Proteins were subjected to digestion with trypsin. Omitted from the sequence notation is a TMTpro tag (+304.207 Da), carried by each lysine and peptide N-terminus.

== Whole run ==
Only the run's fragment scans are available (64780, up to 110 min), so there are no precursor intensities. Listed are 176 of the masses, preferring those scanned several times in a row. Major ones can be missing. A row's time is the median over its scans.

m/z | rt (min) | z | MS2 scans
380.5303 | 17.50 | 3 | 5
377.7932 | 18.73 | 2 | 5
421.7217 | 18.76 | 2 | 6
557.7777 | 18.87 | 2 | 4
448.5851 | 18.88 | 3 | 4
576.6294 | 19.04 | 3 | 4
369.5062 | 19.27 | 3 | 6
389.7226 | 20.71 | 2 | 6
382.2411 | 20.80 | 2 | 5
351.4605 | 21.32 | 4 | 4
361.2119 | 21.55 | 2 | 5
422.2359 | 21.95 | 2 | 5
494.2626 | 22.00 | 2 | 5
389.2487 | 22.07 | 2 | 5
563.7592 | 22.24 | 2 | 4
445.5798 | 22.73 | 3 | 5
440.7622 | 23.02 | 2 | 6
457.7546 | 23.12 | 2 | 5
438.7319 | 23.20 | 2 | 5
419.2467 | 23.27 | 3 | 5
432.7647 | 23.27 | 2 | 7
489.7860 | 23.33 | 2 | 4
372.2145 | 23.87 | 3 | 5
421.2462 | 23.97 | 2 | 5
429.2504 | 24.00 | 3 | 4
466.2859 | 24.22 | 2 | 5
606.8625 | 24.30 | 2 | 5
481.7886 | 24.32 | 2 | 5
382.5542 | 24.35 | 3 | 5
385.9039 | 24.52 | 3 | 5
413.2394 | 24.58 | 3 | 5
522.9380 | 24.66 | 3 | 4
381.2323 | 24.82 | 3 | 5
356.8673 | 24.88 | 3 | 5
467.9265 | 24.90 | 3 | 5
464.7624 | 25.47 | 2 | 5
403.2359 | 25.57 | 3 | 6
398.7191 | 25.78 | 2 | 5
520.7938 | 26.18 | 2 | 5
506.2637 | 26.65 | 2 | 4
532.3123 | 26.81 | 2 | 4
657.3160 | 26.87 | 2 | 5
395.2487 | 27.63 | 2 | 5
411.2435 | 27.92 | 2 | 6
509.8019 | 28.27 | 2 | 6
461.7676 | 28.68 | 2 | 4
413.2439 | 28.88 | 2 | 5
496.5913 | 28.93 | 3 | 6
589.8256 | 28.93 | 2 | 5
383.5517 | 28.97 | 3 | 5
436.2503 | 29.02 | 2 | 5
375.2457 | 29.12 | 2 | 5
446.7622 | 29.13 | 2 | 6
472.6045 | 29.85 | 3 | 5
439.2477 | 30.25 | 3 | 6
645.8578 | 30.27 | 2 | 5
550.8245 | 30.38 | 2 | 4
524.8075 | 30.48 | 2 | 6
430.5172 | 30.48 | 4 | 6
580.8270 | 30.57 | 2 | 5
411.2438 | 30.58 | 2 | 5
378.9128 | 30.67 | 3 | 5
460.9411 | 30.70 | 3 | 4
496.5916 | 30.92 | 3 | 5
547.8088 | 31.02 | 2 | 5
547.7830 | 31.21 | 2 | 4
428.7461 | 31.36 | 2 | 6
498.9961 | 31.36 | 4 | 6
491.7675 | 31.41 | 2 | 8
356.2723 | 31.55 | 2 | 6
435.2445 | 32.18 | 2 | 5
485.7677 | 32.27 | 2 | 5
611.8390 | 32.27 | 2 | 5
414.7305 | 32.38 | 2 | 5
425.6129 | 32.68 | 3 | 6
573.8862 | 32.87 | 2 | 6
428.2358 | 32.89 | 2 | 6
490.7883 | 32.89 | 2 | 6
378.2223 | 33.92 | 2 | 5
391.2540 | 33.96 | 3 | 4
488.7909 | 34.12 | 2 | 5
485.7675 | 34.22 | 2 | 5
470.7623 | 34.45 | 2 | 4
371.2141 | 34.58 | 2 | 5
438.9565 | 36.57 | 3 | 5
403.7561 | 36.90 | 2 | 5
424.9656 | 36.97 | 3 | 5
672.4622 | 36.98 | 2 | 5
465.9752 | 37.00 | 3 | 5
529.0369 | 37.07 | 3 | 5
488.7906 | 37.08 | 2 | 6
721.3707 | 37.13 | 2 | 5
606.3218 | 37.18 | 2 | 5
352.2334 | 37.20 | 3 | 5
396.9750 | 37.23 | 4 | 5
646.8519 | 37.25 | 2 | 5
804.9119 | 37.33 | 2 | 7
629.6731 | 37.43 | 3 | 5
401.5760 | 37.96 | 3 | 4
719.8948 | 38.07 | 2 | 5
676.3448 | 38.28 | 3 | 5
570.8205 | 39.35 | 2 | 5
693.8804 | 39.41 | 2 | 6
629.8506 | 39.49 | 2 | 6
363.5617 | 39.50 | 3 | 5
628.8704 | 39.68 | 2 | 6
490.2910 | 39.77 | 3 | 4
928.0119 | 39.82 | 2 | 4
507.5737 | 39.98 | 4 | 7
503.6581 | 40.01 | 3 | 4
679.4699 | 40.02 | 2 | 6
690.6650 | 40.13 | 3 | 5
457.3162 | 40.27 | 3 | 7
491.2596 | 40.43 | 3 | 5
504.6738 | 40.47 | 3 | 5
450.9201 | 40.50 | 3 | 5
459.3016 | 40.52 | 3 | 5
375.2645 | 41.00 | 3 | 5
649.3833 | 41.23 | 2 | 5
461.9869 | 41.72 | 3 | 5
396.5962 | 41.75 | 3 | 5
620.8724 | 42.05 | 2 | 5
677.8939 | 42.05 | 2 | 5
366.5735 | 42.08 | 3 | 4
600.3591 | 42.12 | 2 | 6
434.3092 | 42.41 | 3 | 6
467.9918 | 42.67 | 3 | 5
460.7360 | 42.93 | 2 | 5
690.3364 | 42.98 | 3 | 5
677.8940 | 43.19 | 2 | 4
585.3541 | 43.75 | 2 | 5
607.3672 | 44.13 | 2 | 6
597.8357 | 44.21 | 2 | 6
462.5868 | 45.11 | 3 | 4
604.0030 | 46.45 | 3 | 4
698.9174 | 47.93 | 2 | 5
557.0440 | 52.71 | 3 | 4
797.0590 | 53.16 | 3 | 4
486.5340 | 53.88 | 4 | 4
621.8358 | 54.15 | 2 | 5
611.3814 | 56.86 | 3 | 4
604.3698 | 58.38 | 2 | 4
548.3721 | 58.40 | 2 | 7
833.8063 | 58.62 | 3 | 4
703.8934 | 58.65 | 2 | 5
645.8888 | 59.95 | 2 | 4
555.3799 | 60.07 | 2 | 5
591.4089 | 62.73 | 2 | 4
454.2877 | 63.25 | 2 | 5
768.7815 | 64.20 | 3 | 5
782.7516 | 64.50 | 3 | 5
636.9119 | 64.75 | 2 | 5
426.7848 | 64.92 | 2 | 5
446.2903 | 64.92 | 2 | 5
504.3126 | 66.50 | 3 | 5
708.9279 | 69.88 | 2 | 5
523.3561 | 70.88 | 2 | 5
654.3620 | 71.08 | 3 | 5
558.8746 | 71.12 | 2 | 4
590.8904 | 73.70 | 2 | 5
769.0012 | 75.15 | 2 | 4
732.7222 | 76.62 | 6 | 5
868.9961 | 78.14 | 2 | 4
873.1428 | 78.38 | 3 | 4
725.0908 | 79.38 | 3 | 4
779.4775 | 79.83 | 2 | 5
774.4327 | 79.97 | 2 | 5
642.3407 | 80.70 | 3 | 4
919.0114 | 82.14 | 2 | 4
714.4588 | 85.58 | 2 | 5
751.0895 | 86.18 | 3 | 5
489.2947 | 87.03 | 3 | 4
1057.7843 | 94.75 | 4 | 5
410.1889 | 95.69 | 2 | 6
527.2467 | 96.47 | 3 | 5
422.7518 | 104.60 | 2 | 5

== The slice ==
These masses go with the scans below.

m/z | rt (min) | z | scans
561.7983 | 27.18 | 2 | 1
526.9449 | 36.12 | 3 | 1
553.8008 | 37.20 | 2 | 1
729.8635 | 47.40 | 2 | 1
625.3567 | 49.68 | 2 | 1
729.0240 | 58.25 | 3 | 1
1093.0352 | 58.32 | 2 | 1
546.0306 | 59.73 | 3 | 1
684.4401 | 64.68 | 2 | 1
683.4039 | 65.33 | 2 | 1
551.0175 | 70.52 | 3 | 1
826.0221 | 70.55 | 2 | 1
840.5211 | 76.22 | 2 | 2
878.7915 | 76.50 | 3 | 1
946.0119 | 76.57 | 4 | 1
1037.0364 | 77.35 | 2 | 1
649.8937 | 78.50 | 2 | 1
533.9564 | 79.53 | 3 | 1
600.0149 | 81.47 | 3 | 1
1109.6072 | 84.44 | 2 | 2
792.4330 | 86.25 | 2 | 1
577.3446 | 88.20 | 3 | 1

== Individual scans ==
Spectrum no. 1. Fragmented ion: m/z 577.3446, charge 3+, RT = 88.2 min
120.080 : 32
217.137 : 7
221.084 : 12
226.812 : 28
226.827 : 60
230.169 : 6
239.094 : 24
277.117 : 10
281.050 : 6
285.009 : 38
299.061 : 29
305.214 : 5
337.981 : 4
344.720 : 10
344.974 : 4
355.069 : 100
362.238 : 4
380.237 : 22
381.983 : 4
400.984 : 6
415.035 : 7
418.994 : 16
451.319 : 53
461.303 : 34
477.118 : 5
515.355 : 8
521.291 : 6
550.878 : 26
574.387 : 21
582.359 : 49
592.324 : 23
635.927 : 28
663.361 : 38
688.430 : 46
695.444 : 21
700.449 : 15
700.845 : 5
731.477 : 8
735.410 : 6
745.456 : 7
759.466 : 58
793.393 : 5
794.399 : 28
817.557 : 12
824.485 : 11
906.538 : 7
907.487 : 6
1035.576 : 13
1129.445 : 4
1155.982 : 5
Ion assignments:
F immonium: 120.080
whole tag: 305.214
b1: 362.238
y1: 451.319
b2: 461.303
b3: 574.387
y2: 582.359
b4: 688.430
y3: 695.444
a5: 731.477
b5: 759.466
y4: 824.485
b6: 906.538
b7: 1035.576
Sequences that fit:
#1 GVLNAFELMK (prob. 0.99)

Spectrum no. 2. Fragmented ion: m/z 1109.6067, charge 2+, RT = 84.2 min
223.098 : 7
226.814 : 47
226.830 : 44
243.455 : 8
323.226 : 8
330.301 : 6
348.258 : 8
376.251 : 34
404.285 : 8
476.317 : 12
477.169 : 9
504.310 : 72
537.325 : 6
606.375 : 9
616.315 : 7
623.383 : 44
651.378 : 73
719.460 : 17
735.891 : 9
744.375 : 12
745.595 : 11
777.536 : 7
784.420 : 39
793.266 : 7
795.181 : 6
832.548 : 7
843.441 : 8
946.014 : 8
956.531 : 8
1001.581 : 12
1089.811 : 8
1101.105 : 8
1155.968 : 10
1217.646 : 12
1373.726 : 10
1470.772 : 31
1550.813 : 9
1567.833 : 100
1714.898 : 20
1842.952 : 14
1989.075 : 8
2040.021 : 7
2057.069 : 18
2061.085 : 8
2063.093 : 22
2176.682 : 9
Ion assignments:
a1: 348.258
b1: 376.251
a2: 476.317
b2: 504.310
y8: 616.315
a3: 623.383
b3: 651.378
y16++: 735.891
y9: 744.375
y17++: 784.420
y10: 843.441
y11: 956.531
b7: 1001.581
y13: 1217.646
y15: 1373.726
y16: 1470.772
y17-NH3: 1550.813
y17: 1567.833
y18: 1714.898
y19: 1842.952
Sequences that fit:
#1 AQFPPGVFNLVQGAGAAGGR (prob. 0.99)

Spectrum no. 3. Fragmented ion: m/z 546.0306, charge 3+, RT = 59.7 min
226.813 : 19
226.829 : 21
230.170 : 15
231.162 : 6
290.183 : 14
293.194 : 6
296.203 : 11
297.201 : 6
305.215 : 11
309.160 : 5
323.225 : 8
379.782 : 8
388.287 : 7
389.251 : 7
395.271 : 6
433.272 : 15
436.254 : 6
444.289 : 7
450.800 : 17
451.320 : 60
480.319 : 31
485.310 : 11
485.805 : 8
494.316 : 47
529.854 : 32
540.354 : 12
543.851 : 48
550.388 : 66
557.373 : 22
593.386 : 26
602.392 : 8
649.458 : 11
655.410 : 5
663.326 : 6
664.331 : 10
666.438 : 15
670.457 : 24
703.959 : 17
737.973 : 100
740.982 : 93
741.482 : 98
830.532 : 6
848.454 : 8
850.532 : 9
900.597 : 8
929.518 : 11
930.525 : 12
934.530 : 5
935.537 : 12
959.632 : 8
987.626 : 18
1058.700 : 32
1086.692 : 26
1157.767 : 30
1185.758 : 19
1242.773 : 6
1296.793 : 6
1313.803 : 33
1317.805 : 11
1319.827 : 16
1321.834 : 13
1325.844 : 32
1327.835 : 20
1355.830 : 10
Ion assignments:
b1++: 231.162
whole tag: 305.215
b5++: 450.800
y1: 451.320
b6-H2O++: 485.310
b6-NH3++: 485.805
b6++: 494.316
parent-NH3+++: 540.354
b7++: 543.851
y2: 550.388
b2-NH3: 557.373
b8++: 593.386
y3: 649.458
b3-NH3: 670.457
y5: 850.532
b5: 900.597
a6: 959.632
b6: 987.626
a7: 1058.700
b7: 1086.692
y8-H2O: 1157.767
b8: 1185.758
Sequences that fit:
#1 RILVNSVVK (prob. 0.99)

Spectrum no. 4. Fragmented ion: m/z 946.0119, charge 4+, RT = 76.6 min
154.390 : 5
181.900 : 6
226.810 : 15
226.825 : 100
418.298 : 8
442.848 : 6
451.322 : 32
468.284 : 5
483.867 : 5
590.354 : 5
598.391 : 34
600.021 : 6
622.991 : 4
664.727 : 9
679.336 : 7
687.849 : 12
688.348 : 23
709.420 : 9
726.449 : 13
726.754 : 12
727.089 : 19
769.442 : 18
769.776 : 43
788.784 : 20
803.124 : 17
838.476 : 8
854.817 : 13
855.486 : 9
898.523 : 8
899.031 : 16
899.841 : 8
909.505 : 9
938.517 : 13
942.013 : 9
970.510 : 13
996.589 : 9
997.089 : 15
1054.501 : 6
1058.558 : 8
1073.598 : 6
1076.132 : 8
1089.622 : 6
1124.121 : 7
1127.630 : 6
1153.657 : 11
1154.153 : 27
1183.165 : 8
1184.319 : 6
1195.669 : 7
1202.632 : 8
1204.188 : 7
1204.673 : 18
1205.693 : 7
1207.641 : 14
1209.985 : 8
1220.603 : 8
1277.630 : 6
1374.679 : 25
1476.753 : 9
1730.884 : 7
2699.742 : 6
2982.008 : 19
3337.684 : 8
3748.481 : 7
Ion assignments:
y1: 451.322
b1: 468.284
y2: 598.391
b12+++: 664.727
y9-NH3++: 679.336
y9++: 687.849
y3-NH3: 709.420
y3: 726.449
b13+++: 726.754
b13+++ 13C: 727.089
b14+++: 769.442
b14+++ 13C: 769.776
b15+++: 803.124
y4-NH3: 838.476
y4: 855.486
b10++: 898.523
b10++ 13C: 899.031
y5: 970.510
b12++: 996.589
b12++ 13C: 997.089
b13++: 1089.622
b14++: 1153.657
b14++ 13C: 1154.153
b15-NH3++: 1195.669
b15++: 1204.188
y7: 1220.603
y8: 1277.630
y9: 1374.679
Sequences that fit:
#1 YWRPASALNKPVWQTPGYSDEQFK (prob. 0.99)

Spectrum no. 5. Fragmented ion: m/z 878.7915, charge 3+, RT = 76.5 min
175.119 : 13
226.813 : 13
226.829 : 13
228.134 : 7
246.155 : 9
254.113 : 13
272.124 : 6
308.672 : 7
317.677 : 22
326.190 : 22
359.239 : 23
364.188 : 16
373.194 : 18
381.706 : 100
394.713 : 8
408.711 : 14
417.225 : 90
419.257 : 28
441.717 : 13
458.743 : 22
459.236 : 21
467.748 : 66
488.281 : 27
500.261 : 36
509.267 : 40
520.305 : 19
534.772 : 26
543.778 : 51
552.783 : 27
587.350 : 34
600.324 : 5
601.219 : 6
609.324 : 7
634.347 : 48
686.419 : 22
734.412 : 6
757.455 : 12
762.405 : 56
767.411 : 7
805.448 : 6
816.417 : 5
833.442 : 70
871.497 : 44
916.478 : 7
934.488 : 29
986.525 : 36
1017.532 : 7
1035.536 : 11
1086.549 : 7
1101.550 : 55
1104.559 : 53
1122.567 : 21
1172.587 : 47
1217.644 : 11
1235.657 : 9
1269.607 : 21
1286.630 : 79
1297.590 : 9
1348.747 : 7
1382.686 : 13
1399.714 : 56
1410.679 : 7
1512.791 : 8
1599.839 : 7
Ion assignments:
y1: 175.119
int(LN): 228.134
y2: 246.155
y3: 359.239
b1: 419.257
y4: 488.281
b2: 520.305
y5: 587.350
b3: 634.347
y6: 686.419
a4: 734.412
y7: 757.455
b4: 762.405
a5: 805.448
b5-NH3: 816.417
b5: 833.442
y8: 871.497
b6-H2O: 916.478
b6: 934.488
y9: 986.525
b7-H2O: 1017.532
b7: 1035.536
y10: 1101.550
b8-H2O: 1104.559
b8: 1122.567
y11: 1172.587
b9-H2O: 1217.644
b9: 1235.657
y12-NH3: 1269.607
y12: 1286.630
b10: 1348.747
y13-NH3: 1382.686
y13: 1399.714
y14: 1512.791
y15: 1599.839
Sequences that fit:
#1 NTNQATTSILNADDNAVVELAR (prob. 0.99)

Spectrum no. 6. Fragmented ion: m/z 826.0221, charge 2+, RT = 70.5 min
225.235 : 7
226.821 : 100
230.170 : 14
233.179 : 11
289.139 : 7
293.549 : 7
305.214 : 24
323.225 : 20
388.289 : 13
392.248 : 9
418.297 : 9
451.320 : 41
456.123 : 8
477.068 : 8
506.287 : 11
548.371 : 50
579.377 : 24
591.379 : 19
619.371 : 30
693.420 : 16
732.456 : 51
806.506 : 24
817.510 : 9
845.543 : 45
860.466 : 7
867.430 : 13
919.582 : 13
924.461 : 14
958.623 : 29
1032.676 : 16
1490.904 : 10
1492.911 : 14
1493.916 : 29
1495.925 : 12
Ion assignments:
whole tag: 305.214
b1: 392.248
y1: 451.320
b2: 506.287
y3: 579.377
a3: 591.379
b3: 619.371
y4: 693.420
b4: 732.456
y5: 806.506
parent-NH3++: 817.510
b5: 845.543
y6: 919.582
b6: 958.623
y7: 1032.676
Sequences that fit:
#1 SNILIINGAK (prob. 0.99)

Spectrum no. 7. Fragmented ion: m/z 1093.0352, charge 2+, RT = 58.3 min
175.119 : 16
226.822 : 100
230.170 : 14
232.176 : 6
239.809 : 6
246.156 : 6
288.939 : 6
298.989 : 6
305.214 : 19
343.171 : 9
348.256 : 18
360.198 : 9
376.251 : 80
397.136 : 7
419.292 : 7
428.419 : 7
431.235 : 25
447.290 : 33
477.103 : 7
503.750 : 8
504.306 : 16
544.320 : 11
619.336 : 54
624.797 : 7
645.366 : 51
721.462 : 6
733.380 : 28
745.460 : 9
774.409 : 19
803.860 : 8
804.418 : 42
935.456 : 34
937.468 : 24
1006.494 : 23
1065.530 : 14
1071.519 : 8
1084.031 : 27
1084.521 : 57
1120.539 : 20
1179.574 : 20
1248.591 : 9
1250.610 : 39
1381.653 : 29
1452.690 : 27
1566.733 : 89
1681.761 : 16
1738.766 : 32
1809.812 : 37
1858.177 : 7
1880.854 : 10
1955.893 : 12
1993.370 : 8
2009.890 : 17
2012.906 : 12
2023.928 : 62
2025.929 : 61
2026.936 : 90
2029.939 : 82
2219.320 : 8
Ion assignments:
y1: 175.119
y2: 246.156
whole tag: 305.214
y3-NH3: 343.171
a1: 348.256
y3: 360.198
b1: 376.251
a2: 419.292
y4: 431.235
b2: 447.290
b3: 504.306
y5: 544.320
b4: 619.336
y6: 645.366
b5: 733.380
y7: 774.409
b6: 804.418
b7: 935.456
y8: 937.468
b8: 1006.494
y9: 1065.530
parent-H2O++: 1084.031
parent-NH3++: 1084.521
b9: 1120.539
y10: 1179.574
b10: 1248.591
y11: 1250.610
y12: 1381.653
y13: 1452.690
y14: 1566.733
y15: 1681.761
y16: 1738.766
y17: 1809.812
Sequences that fit:
#1 AAGDNAMANQYETLANAR (prob. 0.99)

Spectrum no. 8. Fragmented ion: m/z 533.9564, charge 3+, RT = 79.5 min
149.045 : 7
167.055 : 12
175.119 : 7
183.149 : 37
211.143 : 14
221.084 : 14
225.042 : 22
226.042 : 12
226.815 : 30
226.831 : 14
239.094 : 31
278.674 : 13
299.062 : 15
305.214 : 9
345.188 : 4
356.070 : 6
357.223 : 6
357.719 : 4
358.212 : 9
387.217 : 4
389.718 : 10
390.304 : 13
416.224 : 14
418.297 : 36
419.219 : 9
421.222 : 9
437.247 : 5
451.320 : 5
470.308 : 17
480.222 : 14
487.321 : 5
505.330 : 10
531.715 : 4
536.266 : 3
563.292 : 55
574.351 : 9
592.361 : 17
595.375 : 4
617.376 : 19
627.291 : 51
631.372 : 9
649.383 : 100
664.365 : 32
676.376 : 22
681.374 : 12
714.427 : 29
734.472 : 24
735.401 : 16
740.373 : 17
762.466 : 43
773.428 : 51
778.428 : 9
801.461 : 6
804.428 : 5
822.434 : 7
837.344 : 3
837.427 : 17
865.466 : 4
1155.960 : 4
Ion assignments:
y1: 175.119
whole tag: 305.214
y3-CH4SO: 357.223
y6-CH4SO++: 357.719
y6++: 389.718
a1: 390.304
b1: 418.297
y3: 421.222
y4-CH4SO: 470.308
a2: 505.330
y5-CH4SO: 617.376
b3: 664.365
y5: 681.374
y6-CH4SO: 714.427
b4: 735.401
y6: 778.428
y7-CH4SO: 801.461
b5-H2O: 804.428
b5: 822.434
y7: 865.466
Sequences that fit:
#1 IDMASPFIVM[+15.9949]R (prob. 0.99)
Likely interfering peptide: ISSGLPIFAM[+15.9949]SR (3+, m/z 533.63): y4 480.222, b3 592.361, y5 627.291, b4 649.383, y6 740.373, b5 762.466, y7 837.427

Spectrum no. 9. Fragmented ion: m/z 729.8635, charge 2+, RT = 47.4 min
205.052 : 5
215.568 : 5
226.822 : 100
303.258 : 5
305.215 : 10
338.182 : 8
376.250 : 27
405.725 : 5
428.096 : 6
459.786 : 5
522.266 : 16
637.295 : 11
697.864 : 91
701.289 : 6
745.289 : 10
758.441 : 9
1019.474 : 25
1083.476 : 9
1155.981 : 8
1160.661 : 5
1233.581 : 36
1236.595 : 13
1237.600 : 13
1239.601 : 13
Ion assignments:
whole tag: 305.215
y2: 338.182
b1: 376.250
y4-CH4SO: 522.266
y5-CH4SO: 637.295
parent-CH4SO++: 697.864
y5: 701.289
b5: 758.441
y9-CH4SO: 1019.474
y9: 1083.476
Sequences that fit:
#1 APGLDDM[+15.9949]TYR (prob. 0.90)

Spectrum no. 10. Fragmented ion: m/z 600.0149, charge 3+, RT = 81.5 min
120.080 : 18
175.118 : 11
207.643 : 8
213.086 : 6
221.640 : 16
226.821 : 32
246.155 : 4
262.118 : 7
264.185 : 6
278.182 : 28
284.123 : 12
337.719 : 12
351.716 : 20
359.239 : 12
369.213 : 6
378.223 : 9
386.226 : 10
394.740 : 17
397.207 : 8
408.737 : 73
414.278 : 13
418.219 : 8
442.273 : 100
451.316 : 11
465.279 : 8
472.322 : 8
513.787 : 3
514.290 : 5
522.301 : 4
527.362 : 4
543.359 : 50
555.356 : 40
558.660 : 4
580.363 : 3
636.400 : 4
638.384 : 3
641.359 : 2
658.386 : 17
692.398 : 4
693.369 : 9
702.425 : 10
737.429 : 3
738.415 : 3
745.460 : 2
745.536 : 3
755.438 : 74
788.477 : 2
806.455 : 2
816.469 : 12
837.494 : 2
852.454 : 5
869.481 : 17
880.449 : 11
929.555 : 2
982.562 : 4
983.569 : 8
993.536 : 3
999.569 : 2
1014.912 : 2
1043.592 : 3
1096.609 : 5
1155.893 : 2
Ion assignments:
F immonium: 120.080
y1: 175.118
int(PD): 213.086
b1++: 221.640
y2: 246.155
int(FN): 262.118
b2++: 278.182
int(PDA): 284.123
b3++: 351.716
y3: 359.239
y7++: 378.223
int(PDAI): 397.207
b4++: 408.737
a1: 414.278
b1: 442.273
b5++: 465.279
y4: 472.322
b6-NH3++: 513.787
b6++: 522.301
a2: 527.362
y5: 543.359
b2: 555.356
y6-NH3: 641.359
y6: 658.386
b3: 702.425
y7-H2O: 737.429
y7-NH3: 738.415
y7: 755.438
a4: 788.477
b4: 816.469
y8-NH3: 852.454
y8: 869.481
b5: 929.555
y9: 982.562
b6: 1043.592
y10: 1096.609
Sequences that fit:
#1 HLFNLNPDAILAR (prob. 0.99)

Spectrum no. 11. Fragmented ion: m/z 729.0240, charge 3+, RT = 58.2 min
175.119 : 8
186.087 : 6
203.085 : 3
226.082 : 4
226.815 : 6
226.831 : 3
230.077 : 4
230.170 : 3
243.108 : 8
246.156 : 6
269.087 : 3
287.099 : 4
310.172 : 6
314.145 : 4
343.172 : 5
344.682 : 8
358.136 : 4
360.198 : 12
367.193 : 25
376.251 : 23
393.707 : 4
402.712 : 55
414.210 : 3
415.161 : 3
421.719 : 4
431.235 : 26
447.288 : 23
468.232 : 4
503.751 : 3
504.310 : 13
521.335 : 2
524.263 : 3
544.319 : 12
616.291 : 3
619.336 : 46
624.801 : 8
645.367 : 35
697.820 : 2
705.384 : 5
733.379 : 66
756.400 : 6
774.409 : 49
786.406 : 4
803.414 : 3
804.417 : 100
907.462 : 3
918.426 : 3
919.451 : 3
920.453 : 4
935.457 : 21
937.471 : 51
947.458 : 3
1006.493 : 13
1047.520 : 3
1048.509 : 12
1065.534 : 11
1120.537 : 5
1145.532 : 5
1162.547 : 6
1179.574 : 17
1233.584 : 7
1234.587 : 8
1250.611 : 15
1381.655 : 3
The same neutral mass as scan 7, at another charge and at about the same time. Recurring here: that scan's y5, y6, y7, y8, y9, y10, y11 and y12.
Ion assignments:
y1: 175.119
int(NA): 186.087
int(AM): 203.085
int(DN): 230.077
int(NQ): 243.108
y2: 246.156
int(GDN): 287.099
int(ANQ): 314.145
y3-NH3: 343.172
int(AGDN): 358.136
y3: 360.198
b1: 376.251
y4-NH3: 414.210
y4: 431.235
b2: 447.288
b3: 504.310
y9-H2O++: 524.263
y5: 544.319
b4: 619.336
y6: 645.367
a5: 705.384
b5: 733.379
y7-H2O: 756.400
y7: 774.409
b6-H2O: 786.406
b6: 804.417
a7: 907.462
b7-NH3: 918.426
y8-NH3: 920.453
b7: 935.457
y8: 937.471
b8: 1006.493
y9-H2O: 1047.520
y9-NH3: 1048.509
y9: 1065.534
b9: 1120.537
y10-NH3: 1162.547
y10: 1179.574
y11-NH3: 1233.584
y11-NH3 13C: 1234.587
y11: 1250.611
y12: 1381.655
Sequences that fit:
#1 AAGDNAMANQYETLANAR (prob. 0.99)

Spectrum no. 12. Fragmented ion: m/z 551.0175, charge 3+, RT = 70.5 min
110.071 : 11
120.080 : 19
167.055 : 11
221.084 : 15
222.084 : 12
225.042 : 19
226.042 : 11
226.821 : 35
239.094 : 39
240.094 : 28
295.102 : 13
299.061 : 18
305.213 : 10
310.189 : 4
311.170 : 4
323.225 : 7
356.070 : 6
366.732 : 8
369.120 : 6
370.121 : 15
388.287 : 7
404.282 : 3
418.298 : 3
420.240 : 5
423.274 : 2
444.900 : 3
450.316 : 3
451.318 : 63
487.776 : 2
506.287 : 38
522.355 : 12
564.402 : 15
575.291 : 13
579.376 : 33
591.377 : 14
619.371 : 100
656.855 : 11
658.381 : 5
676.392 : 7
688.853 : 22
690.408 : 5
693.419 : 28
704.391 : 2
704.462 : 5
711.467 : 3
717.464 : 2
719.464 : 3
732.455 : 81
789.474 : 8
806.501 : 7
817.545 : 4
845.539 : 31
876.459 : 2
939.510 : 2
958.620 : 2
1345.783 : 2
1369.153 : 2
The same neutral mass as scan 6, at another charge and at about the same time. Recurring here: that scan's b3, b4, b5, b6, y1, y3, y4 and y5.
Ion assignments:
whole tag: 305.213
y1: 451.318
b2: 506.287
y2: 522.355
y3: 579.376
a3: 591.377
b3: 619.371
y4-NH3: 676.392
y4: 693.419
a4: 704.462
b4: 732.455
y5-NH3: 789.474
y5: 806.501
a5: 817.545
b5: 845.539
b6: 958.620
Sequences that fit:
#1 SNILIINGAK (prob. 0.99)

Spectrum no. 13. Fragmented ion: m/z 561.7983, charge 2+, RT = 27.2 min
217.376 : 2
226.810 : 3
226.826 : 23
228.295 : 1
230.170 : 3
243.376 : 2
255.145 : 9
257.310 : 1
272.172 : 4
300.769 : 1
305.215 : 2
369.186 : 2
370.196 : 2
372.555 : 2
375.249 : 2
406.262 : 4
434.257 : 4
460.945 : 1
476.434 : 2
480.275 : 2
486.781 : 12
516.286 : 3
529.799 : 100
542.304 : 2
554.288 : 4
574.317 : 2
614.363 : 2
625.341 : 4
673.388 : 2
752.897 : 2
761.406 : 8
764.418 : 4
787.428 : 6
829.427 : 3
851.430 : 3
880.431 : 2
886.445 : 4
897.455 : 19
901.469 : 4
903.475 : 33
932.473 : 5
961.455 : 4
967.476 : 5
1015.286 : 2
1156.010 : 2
Ion assignments:
y2-NH3: 255.145
y2: 272.172
whole tag: 305.215
y3-NH3: 369.186
a1: 406.262
b1: 434.257
parent-CH4SO++: 529.799
y5: 542.304
b3-CH4SO: 574.317
y6-CH4SO: 625.341
b4-CH4SO: 673.388
b5-CH4SO: 787.428
b5: 851.430
Sequences that fit:
#1 EM[+15.9949]GVNPR (prob. 0.90)

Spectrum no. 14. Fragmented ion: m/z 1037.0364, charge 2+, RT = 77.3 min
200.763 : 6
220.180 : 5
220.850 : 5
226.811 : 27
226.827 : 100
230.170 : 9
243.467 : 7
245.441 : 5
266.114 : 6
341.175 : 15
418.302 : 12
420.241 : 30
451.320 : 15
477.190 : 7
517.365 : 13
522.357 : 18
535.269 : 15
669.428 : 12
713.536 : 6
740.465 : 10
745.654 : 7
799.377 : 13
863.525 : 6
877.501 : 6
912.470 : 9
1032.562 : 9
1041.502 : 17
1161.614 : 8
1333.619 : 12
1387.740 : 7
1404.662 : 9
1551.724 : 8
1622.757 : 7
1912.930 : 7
Ion assignments:
b1: 420.241
y1: 451.320
y2: 522.357
b2: 535.269
y3: 669.428
y4: 740.465
b4: 799.377
b5: 912.470
y6: 1032.562
b6: 1041.502
y7: 1161.614
b8: 1333.619
b9: 1404.662
b10: 1551.724
b11: 1622.757
Sequences that fit:
#1 N[+0.9840]DTYLEYEAFAK (prob. 0.99)

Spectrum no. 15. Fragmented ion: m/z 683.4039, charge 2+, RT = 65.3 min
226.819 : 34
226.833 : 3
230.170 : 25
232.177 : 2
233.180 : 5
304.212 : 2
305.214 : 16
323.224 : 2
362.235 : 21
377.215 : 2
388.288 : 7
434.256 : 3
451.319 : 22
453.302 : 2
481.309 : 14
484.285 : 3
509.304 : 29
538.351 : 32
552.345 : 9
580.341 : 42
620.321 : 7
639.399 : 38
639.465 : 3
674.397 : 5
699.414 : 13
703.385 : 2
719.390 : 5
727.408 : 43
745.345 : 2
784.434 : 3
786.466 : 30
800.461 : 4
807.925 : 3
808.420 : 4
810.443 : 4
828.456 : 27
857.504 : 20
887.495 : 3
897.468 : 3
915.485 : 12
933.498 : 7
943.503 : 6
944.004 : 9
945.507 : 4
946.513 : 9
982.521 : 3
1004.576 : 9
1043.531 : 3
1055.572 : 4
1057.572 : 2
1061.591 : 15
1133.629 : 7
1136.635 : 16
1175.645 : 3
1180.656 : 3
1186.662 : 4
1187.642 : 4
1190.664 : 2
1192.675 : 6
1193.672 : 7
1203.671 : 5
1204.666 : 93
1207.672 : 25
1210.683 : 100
Ion assignments:
whole tag: 305.214
b1: 362.235
y1: 451.319
a2: 481.309
b2: 509.304
y2: 538.351
a3: 552.345
b3: 580.341
y3: 639.399
parent-H2O++: 674.397
a4: 699.414
b4: 727.408
y4: 786.466
a5: 800.461
b5-H2O: 810.443
b5: 828.456
y5: 857.504
a6: 887.495
b6: 915.485
y6: 1004.576
Sequences that fit:
#1 GFAFTSK (prob. 0.99)

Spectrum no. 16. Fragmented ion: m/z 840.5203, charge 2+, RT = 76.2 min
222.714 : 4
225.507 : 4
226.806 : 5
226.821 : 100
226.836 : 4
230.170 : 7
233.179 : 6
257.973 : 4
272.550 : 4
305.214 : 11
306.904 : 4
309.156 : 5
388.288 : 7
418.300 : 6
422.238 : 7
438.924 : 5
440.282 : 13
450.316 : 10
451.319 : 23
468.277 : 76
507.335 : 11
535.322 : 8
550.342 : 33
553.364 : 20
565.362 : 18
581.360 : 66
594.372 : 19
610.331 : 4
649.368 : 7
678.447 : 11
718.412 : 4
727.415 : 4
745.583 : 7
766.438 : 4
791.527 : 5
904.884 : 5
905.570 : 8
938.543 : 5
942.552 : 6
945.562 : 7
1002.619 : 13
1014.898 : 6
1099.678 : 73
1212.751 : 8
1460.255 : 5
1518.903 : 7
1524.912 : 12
Ion assignments:
whole tag: 305.214
int(PPN): 309.156
int(IPPN): 422.238
a1: 440.282
y1: 451.319
b1: 468.277
int(PPNLL): 535.322
y7++: 550.342
a2: 553.364
y2: 565.362
b2: 581.360
int(PPNLLN): 649.368
y3: 678.447
y4: 791.527
y5: 905.570
y6: 1002.619
y7: 1099.678
y8: 1212.751
Sequences that fit:
#1 YIPPNLLNK (prob. 0.99)

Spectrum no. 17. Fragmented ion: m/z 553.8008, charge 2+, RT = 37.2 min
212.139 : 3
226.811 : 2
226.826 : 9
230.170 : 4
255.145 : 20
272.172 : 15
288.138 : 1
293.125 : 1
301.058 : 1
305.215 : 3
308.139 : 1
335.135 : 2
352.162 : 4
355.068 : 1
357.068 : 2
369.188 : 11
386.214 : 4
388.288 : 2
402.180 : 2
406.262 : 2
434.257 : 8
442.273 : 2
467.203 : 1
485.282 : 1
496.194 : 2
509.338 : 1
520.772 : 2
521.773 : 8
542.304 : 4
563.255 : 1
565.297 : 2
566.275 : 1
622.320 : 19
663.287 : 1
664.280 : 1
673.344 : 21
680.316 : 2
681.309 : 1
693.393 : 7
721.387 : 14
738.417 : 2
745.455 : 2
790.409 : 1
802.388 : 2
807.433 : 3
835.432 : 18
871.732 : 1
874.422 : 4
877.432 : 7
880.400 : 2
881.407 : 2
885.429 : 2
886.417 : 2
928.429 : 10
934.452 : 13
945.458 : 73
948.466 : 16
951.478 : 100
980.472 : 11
Against scan 13, this peptide measures about 16.00 Da lighter. The peaks in common include that scan's b1, y2 and y5. Shifted by that mass: that scan's b5 to 835.432.
Ion assignments:
y2-NH3: 255.145
y2: 272.172
int(MGV): 288.138
whole tag: 305.215
y3-NH3: 369.188
y3: 386.214
int(MGVN): 402.180
a1: 406.262
b1: 434.257
y4: 485.282
y5: 542.304
b2: 565.297
b3: 622.320
y6: 673.344
a4: 693.393
b4: 721.387
a5: 807.433
b5: 835.432
Sequences that fit:
#1 EMGVNPR (prob. 0.99)

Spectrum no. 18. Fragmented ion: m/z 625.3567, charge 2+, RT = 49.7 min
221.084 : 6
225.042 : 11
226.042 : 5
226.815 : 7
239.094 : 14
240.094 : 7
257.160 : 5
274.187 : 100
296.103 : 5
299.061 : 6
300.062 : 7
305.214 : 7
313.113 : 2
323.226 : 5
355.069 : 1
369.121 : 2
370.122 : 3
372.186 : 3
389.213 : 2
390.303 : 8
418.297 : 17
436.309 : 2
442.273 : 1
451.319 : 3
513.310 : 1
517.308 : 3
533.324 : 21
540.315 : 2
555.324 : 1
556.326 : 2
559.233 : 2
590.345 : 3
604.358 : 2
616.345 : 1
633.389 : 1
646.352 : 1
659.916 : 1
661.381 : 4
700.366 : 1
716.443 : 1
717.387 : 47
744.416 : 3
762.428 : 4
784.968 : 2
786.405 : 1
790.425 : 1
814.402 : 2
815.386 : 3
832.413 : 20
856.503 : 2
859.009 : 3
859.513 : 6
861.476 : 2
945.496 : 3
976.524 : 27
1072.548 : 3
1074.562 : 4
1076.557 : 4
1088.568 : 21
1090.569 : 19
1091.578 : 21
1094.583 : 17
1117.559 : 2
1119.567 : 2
Ion assignments:
y2-NH3: 257.160
y2: 274.187
whole tag: 305.214
y3-NH3: 372.186
y3: 389.213
a1: 390.303
b1: 418.297
b2: 533.324
b3: 590.345
parent-H2O++: 616.345
a4: 633.389
b4: 661.381
y7-NH3: 700.366
y7: 717.387
b5-H2O: 744.416
b5: 762.428
y8-H2O: 814.402
y8-NH3: 815.386
y8: 832.413
b7: 976.524
Sequences that fit:
#1 IN[+0.9840]GATVDVR (prob. 0.99)

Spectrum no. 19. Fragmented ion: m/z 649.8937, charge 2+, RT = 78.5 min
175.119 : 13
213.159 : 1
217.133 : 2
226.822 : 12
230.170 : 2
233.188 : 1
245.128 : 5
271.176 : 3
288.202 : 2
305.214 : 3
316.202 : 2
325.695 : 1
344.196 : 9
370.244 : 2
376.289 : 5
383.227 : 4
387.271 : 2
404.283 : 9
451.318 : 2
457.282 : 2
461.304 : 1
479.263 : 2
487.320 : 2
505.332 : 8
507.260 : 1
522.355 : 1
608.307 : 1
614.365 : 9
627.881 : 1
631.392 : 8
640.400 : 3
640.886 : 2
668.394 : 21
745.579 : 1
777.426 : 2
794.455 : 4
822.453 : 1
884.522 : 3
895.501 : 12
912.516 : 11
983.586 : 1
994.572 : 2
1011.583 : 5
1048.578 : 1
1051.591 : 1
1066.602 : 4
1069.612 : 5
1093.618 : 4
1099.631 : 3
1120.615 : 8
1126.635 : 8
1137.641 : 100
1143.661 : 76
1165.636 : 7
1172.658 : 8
Ion assignments:
y1: 175.119
y2-NH3: 271.176
y2: 288.202
whole tag: 305.214
y5++: 316.202
int(PFV): 344.196
y3-NH3: 370.244
a1: 376.289
y3: 387.271
b1: 404.283
int(PFVL): 457.282
b2-H2O: 487.320
b2: 505.332
int(YPFV): 507.260
y5-NH3: 614.365
y5: 631.392
a3: 640.400
parent-H2O++: 640.886
b3: 668.394
y6-NH3: 777.426
y6: 794.455
a5: 884.522
y7: 895.501
b5: 912.516
a6: 983.586
b6: 1011.583
Sequences that fit:
#1 VTYPFVLR (prob. 0.99)

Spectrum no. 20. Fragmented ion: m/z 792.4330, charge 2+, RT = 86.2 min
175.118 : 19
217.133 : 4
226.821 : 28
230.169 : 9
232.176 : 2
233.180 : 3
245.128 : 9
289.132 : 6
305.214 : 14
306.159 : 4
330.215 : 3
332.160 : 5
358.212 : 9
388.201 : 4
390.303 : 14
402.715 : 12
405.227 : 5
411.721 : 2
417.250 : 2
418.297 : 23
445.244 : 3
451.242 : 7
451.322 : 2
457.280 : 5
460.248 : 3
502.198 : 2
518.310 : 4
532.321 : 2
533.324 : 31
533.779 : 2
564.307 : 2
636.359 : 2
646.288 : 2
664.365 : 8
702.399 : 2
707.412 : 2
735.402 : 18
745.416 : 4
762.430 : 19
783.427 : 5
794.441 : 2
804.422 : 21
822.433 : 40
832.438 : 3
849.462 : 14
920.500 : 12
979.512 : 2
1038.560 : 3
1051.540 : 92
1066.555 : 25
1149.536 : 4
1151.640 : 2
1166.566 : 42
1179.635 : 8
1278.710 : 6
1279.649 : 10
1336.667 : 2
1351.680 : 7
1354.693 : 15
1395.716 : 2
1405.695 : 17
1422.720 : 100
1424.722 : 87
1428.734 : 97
Relative to scan 8, the neutral mass is about 16.00 Da lighter. Recurring here: scan 8's b1, b3, b4, b5 and y1. Moved by the same mass: that scan's y3 to 405.227, y6 to 762.430, y7 to 849.462.
Ion assignments:
y1: 175.118
int(PF-CO): 217.133
int(PF): 245.128
y2-NH3: 289.132
whole tag: 305.214
y2: 306.159
int(SPF): 332.160
int(PFI): 358.212
y3-NH3: 388.201
a1: 390.303
y3: 405.227
b1: 418.297
int(SPFI): 445.244
int(PFIV): 457.280
y4: 518.310
b2: 533.324
b3: 664.365
b4: 735.402
y6: 762.430
parent-H2O++: 783.427
a5: 794.441
b5-H2O: 804.422
b5: 822.433
y7-NH3: 832.438
y7: 849.462
y8: 920.500
a7: 1038.560
y9: 1051.540
b7: 1066.555
y10-NH3: 1149.536
a8: 1151.640
y10: 1166.566
b8: 1179.635
b9: 1278.710
Sequences that fit:
#1 IDMASPFIVMR (prob. 0.99)

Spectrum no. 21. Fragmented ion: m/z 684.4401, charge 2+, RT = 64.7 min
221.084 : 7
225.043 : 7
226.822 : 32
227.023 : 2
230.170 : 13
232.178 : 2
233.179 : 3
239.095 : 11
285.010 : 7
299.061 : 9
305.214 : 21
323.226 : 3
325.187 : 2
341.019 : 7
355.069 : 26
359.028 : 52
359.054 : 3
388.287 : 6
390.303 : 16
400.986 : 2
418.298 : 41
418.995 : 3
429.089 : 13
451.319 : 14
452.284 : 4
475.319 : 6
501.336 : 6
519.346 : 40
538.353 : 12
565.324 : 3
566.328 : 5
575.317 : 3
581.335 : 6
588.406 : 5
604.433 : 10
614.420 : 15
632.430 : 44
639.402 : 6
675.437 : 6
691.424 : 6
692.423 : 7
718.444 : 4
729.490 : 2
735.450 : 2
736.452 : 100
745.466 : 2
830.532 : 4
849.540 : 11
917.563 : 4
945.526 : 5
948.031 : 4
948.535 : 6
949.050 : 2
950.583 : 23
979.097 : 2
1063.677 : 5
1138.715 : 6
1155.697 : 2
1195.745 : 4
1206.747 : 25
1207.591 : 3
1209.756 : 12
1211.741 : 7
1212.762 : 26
Ion assignments:
whole tag: 305.214
a1: 390.303
b1: 418.298
y1: 451.319
b2-H2O: 501.336
b2: 519.346
y2: 538.353
a3: 604.433
b3-H2O: 614.420
b3: 632.430
y3: 639.402
parent-H2O++: 675.437
y4-H2O: 718.444
y4: 736.452
b5: 830.532
y5: 849.540
b6: 917.563
y6: 950.583
Sequences that fit:
#1 ITLPTSK (prob. 0.99)

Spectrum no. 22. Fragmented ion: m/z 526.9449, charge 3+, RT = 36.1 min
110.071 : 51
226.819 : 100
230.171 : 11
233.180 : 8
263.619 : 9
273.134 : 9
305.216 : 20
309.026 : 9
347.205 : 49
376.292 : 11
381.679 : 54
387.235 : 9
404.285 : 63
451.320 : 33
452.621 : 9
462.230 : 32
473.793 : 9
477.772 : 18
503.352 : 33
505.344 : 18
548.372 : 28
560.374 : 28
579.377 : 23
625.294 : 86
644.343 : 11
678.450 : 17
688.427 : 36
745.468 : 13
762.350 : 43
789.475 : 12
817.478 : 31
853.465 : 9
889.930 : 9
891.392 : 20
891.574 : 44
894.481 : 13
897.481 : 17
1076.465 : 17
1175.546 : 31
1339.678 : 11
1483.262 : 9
Ion assignments:
H immonium: 110.071
whole tag: 305.216
y3: 347.205
a1: 376.292
y6++: 381.679
b1: 404.285
y4: 462.230
b6++: 477.772
b2: 503.352
b3: 560.374
y5: 625.294
b4: 688.427
y6: 762.350
a5: 789.475
b5: 817.478
y7: 891.392
y9: 1076.465
y10: 1175.546
Sequences that fit:
#1 VVGQEHYDTAR (prob. 0.99)

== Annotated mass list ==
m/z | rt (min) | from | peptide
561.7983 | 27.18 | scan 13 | EM[+15.9949]GVNPR
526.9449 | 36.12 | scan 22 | VVGQEHYDTAR
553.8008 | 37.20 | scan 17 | EMGVNPR
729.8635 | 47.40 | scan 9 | APGLDDM[+15.9949]TYR
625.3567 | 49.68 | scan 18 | IN[+0.9840]GATVDVR
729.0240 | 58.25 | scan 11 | AAGDNAMANQYETLANAR
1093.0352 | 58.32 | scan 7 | AAGDNAMANQYETLANAR
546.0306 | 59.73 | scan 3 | RILVNSVVK
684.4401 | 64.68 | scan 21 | ITLPTSK
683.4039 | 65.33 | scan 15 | GFAFTSK
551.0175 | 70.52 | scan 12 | SNILIINGAK
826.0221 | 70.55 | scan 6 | SNILIINGAK
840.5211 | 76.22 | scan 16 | YIPPNLLNK
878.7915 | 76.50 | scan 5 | NTNQATTSILNADDNAVVELAR
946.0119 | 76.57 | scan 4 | YWRPASALNKPVWQTPGYSDEQFK
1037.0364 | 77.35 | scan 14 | N[+0.9840]DTYLEYEAFAK
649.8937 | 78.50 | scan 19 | VTYPFVLR
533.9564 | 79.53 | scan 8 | IDMASPFIVM[+15.9949]R
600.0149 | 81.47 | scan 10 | HLFNLNPDAILAR
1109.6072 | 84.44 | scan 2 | AQFPPGVFNLVQGAGAAGGR
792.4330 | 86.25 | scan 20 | IDMASPFIVMR
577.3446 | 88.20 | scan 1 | GVLNAFELMK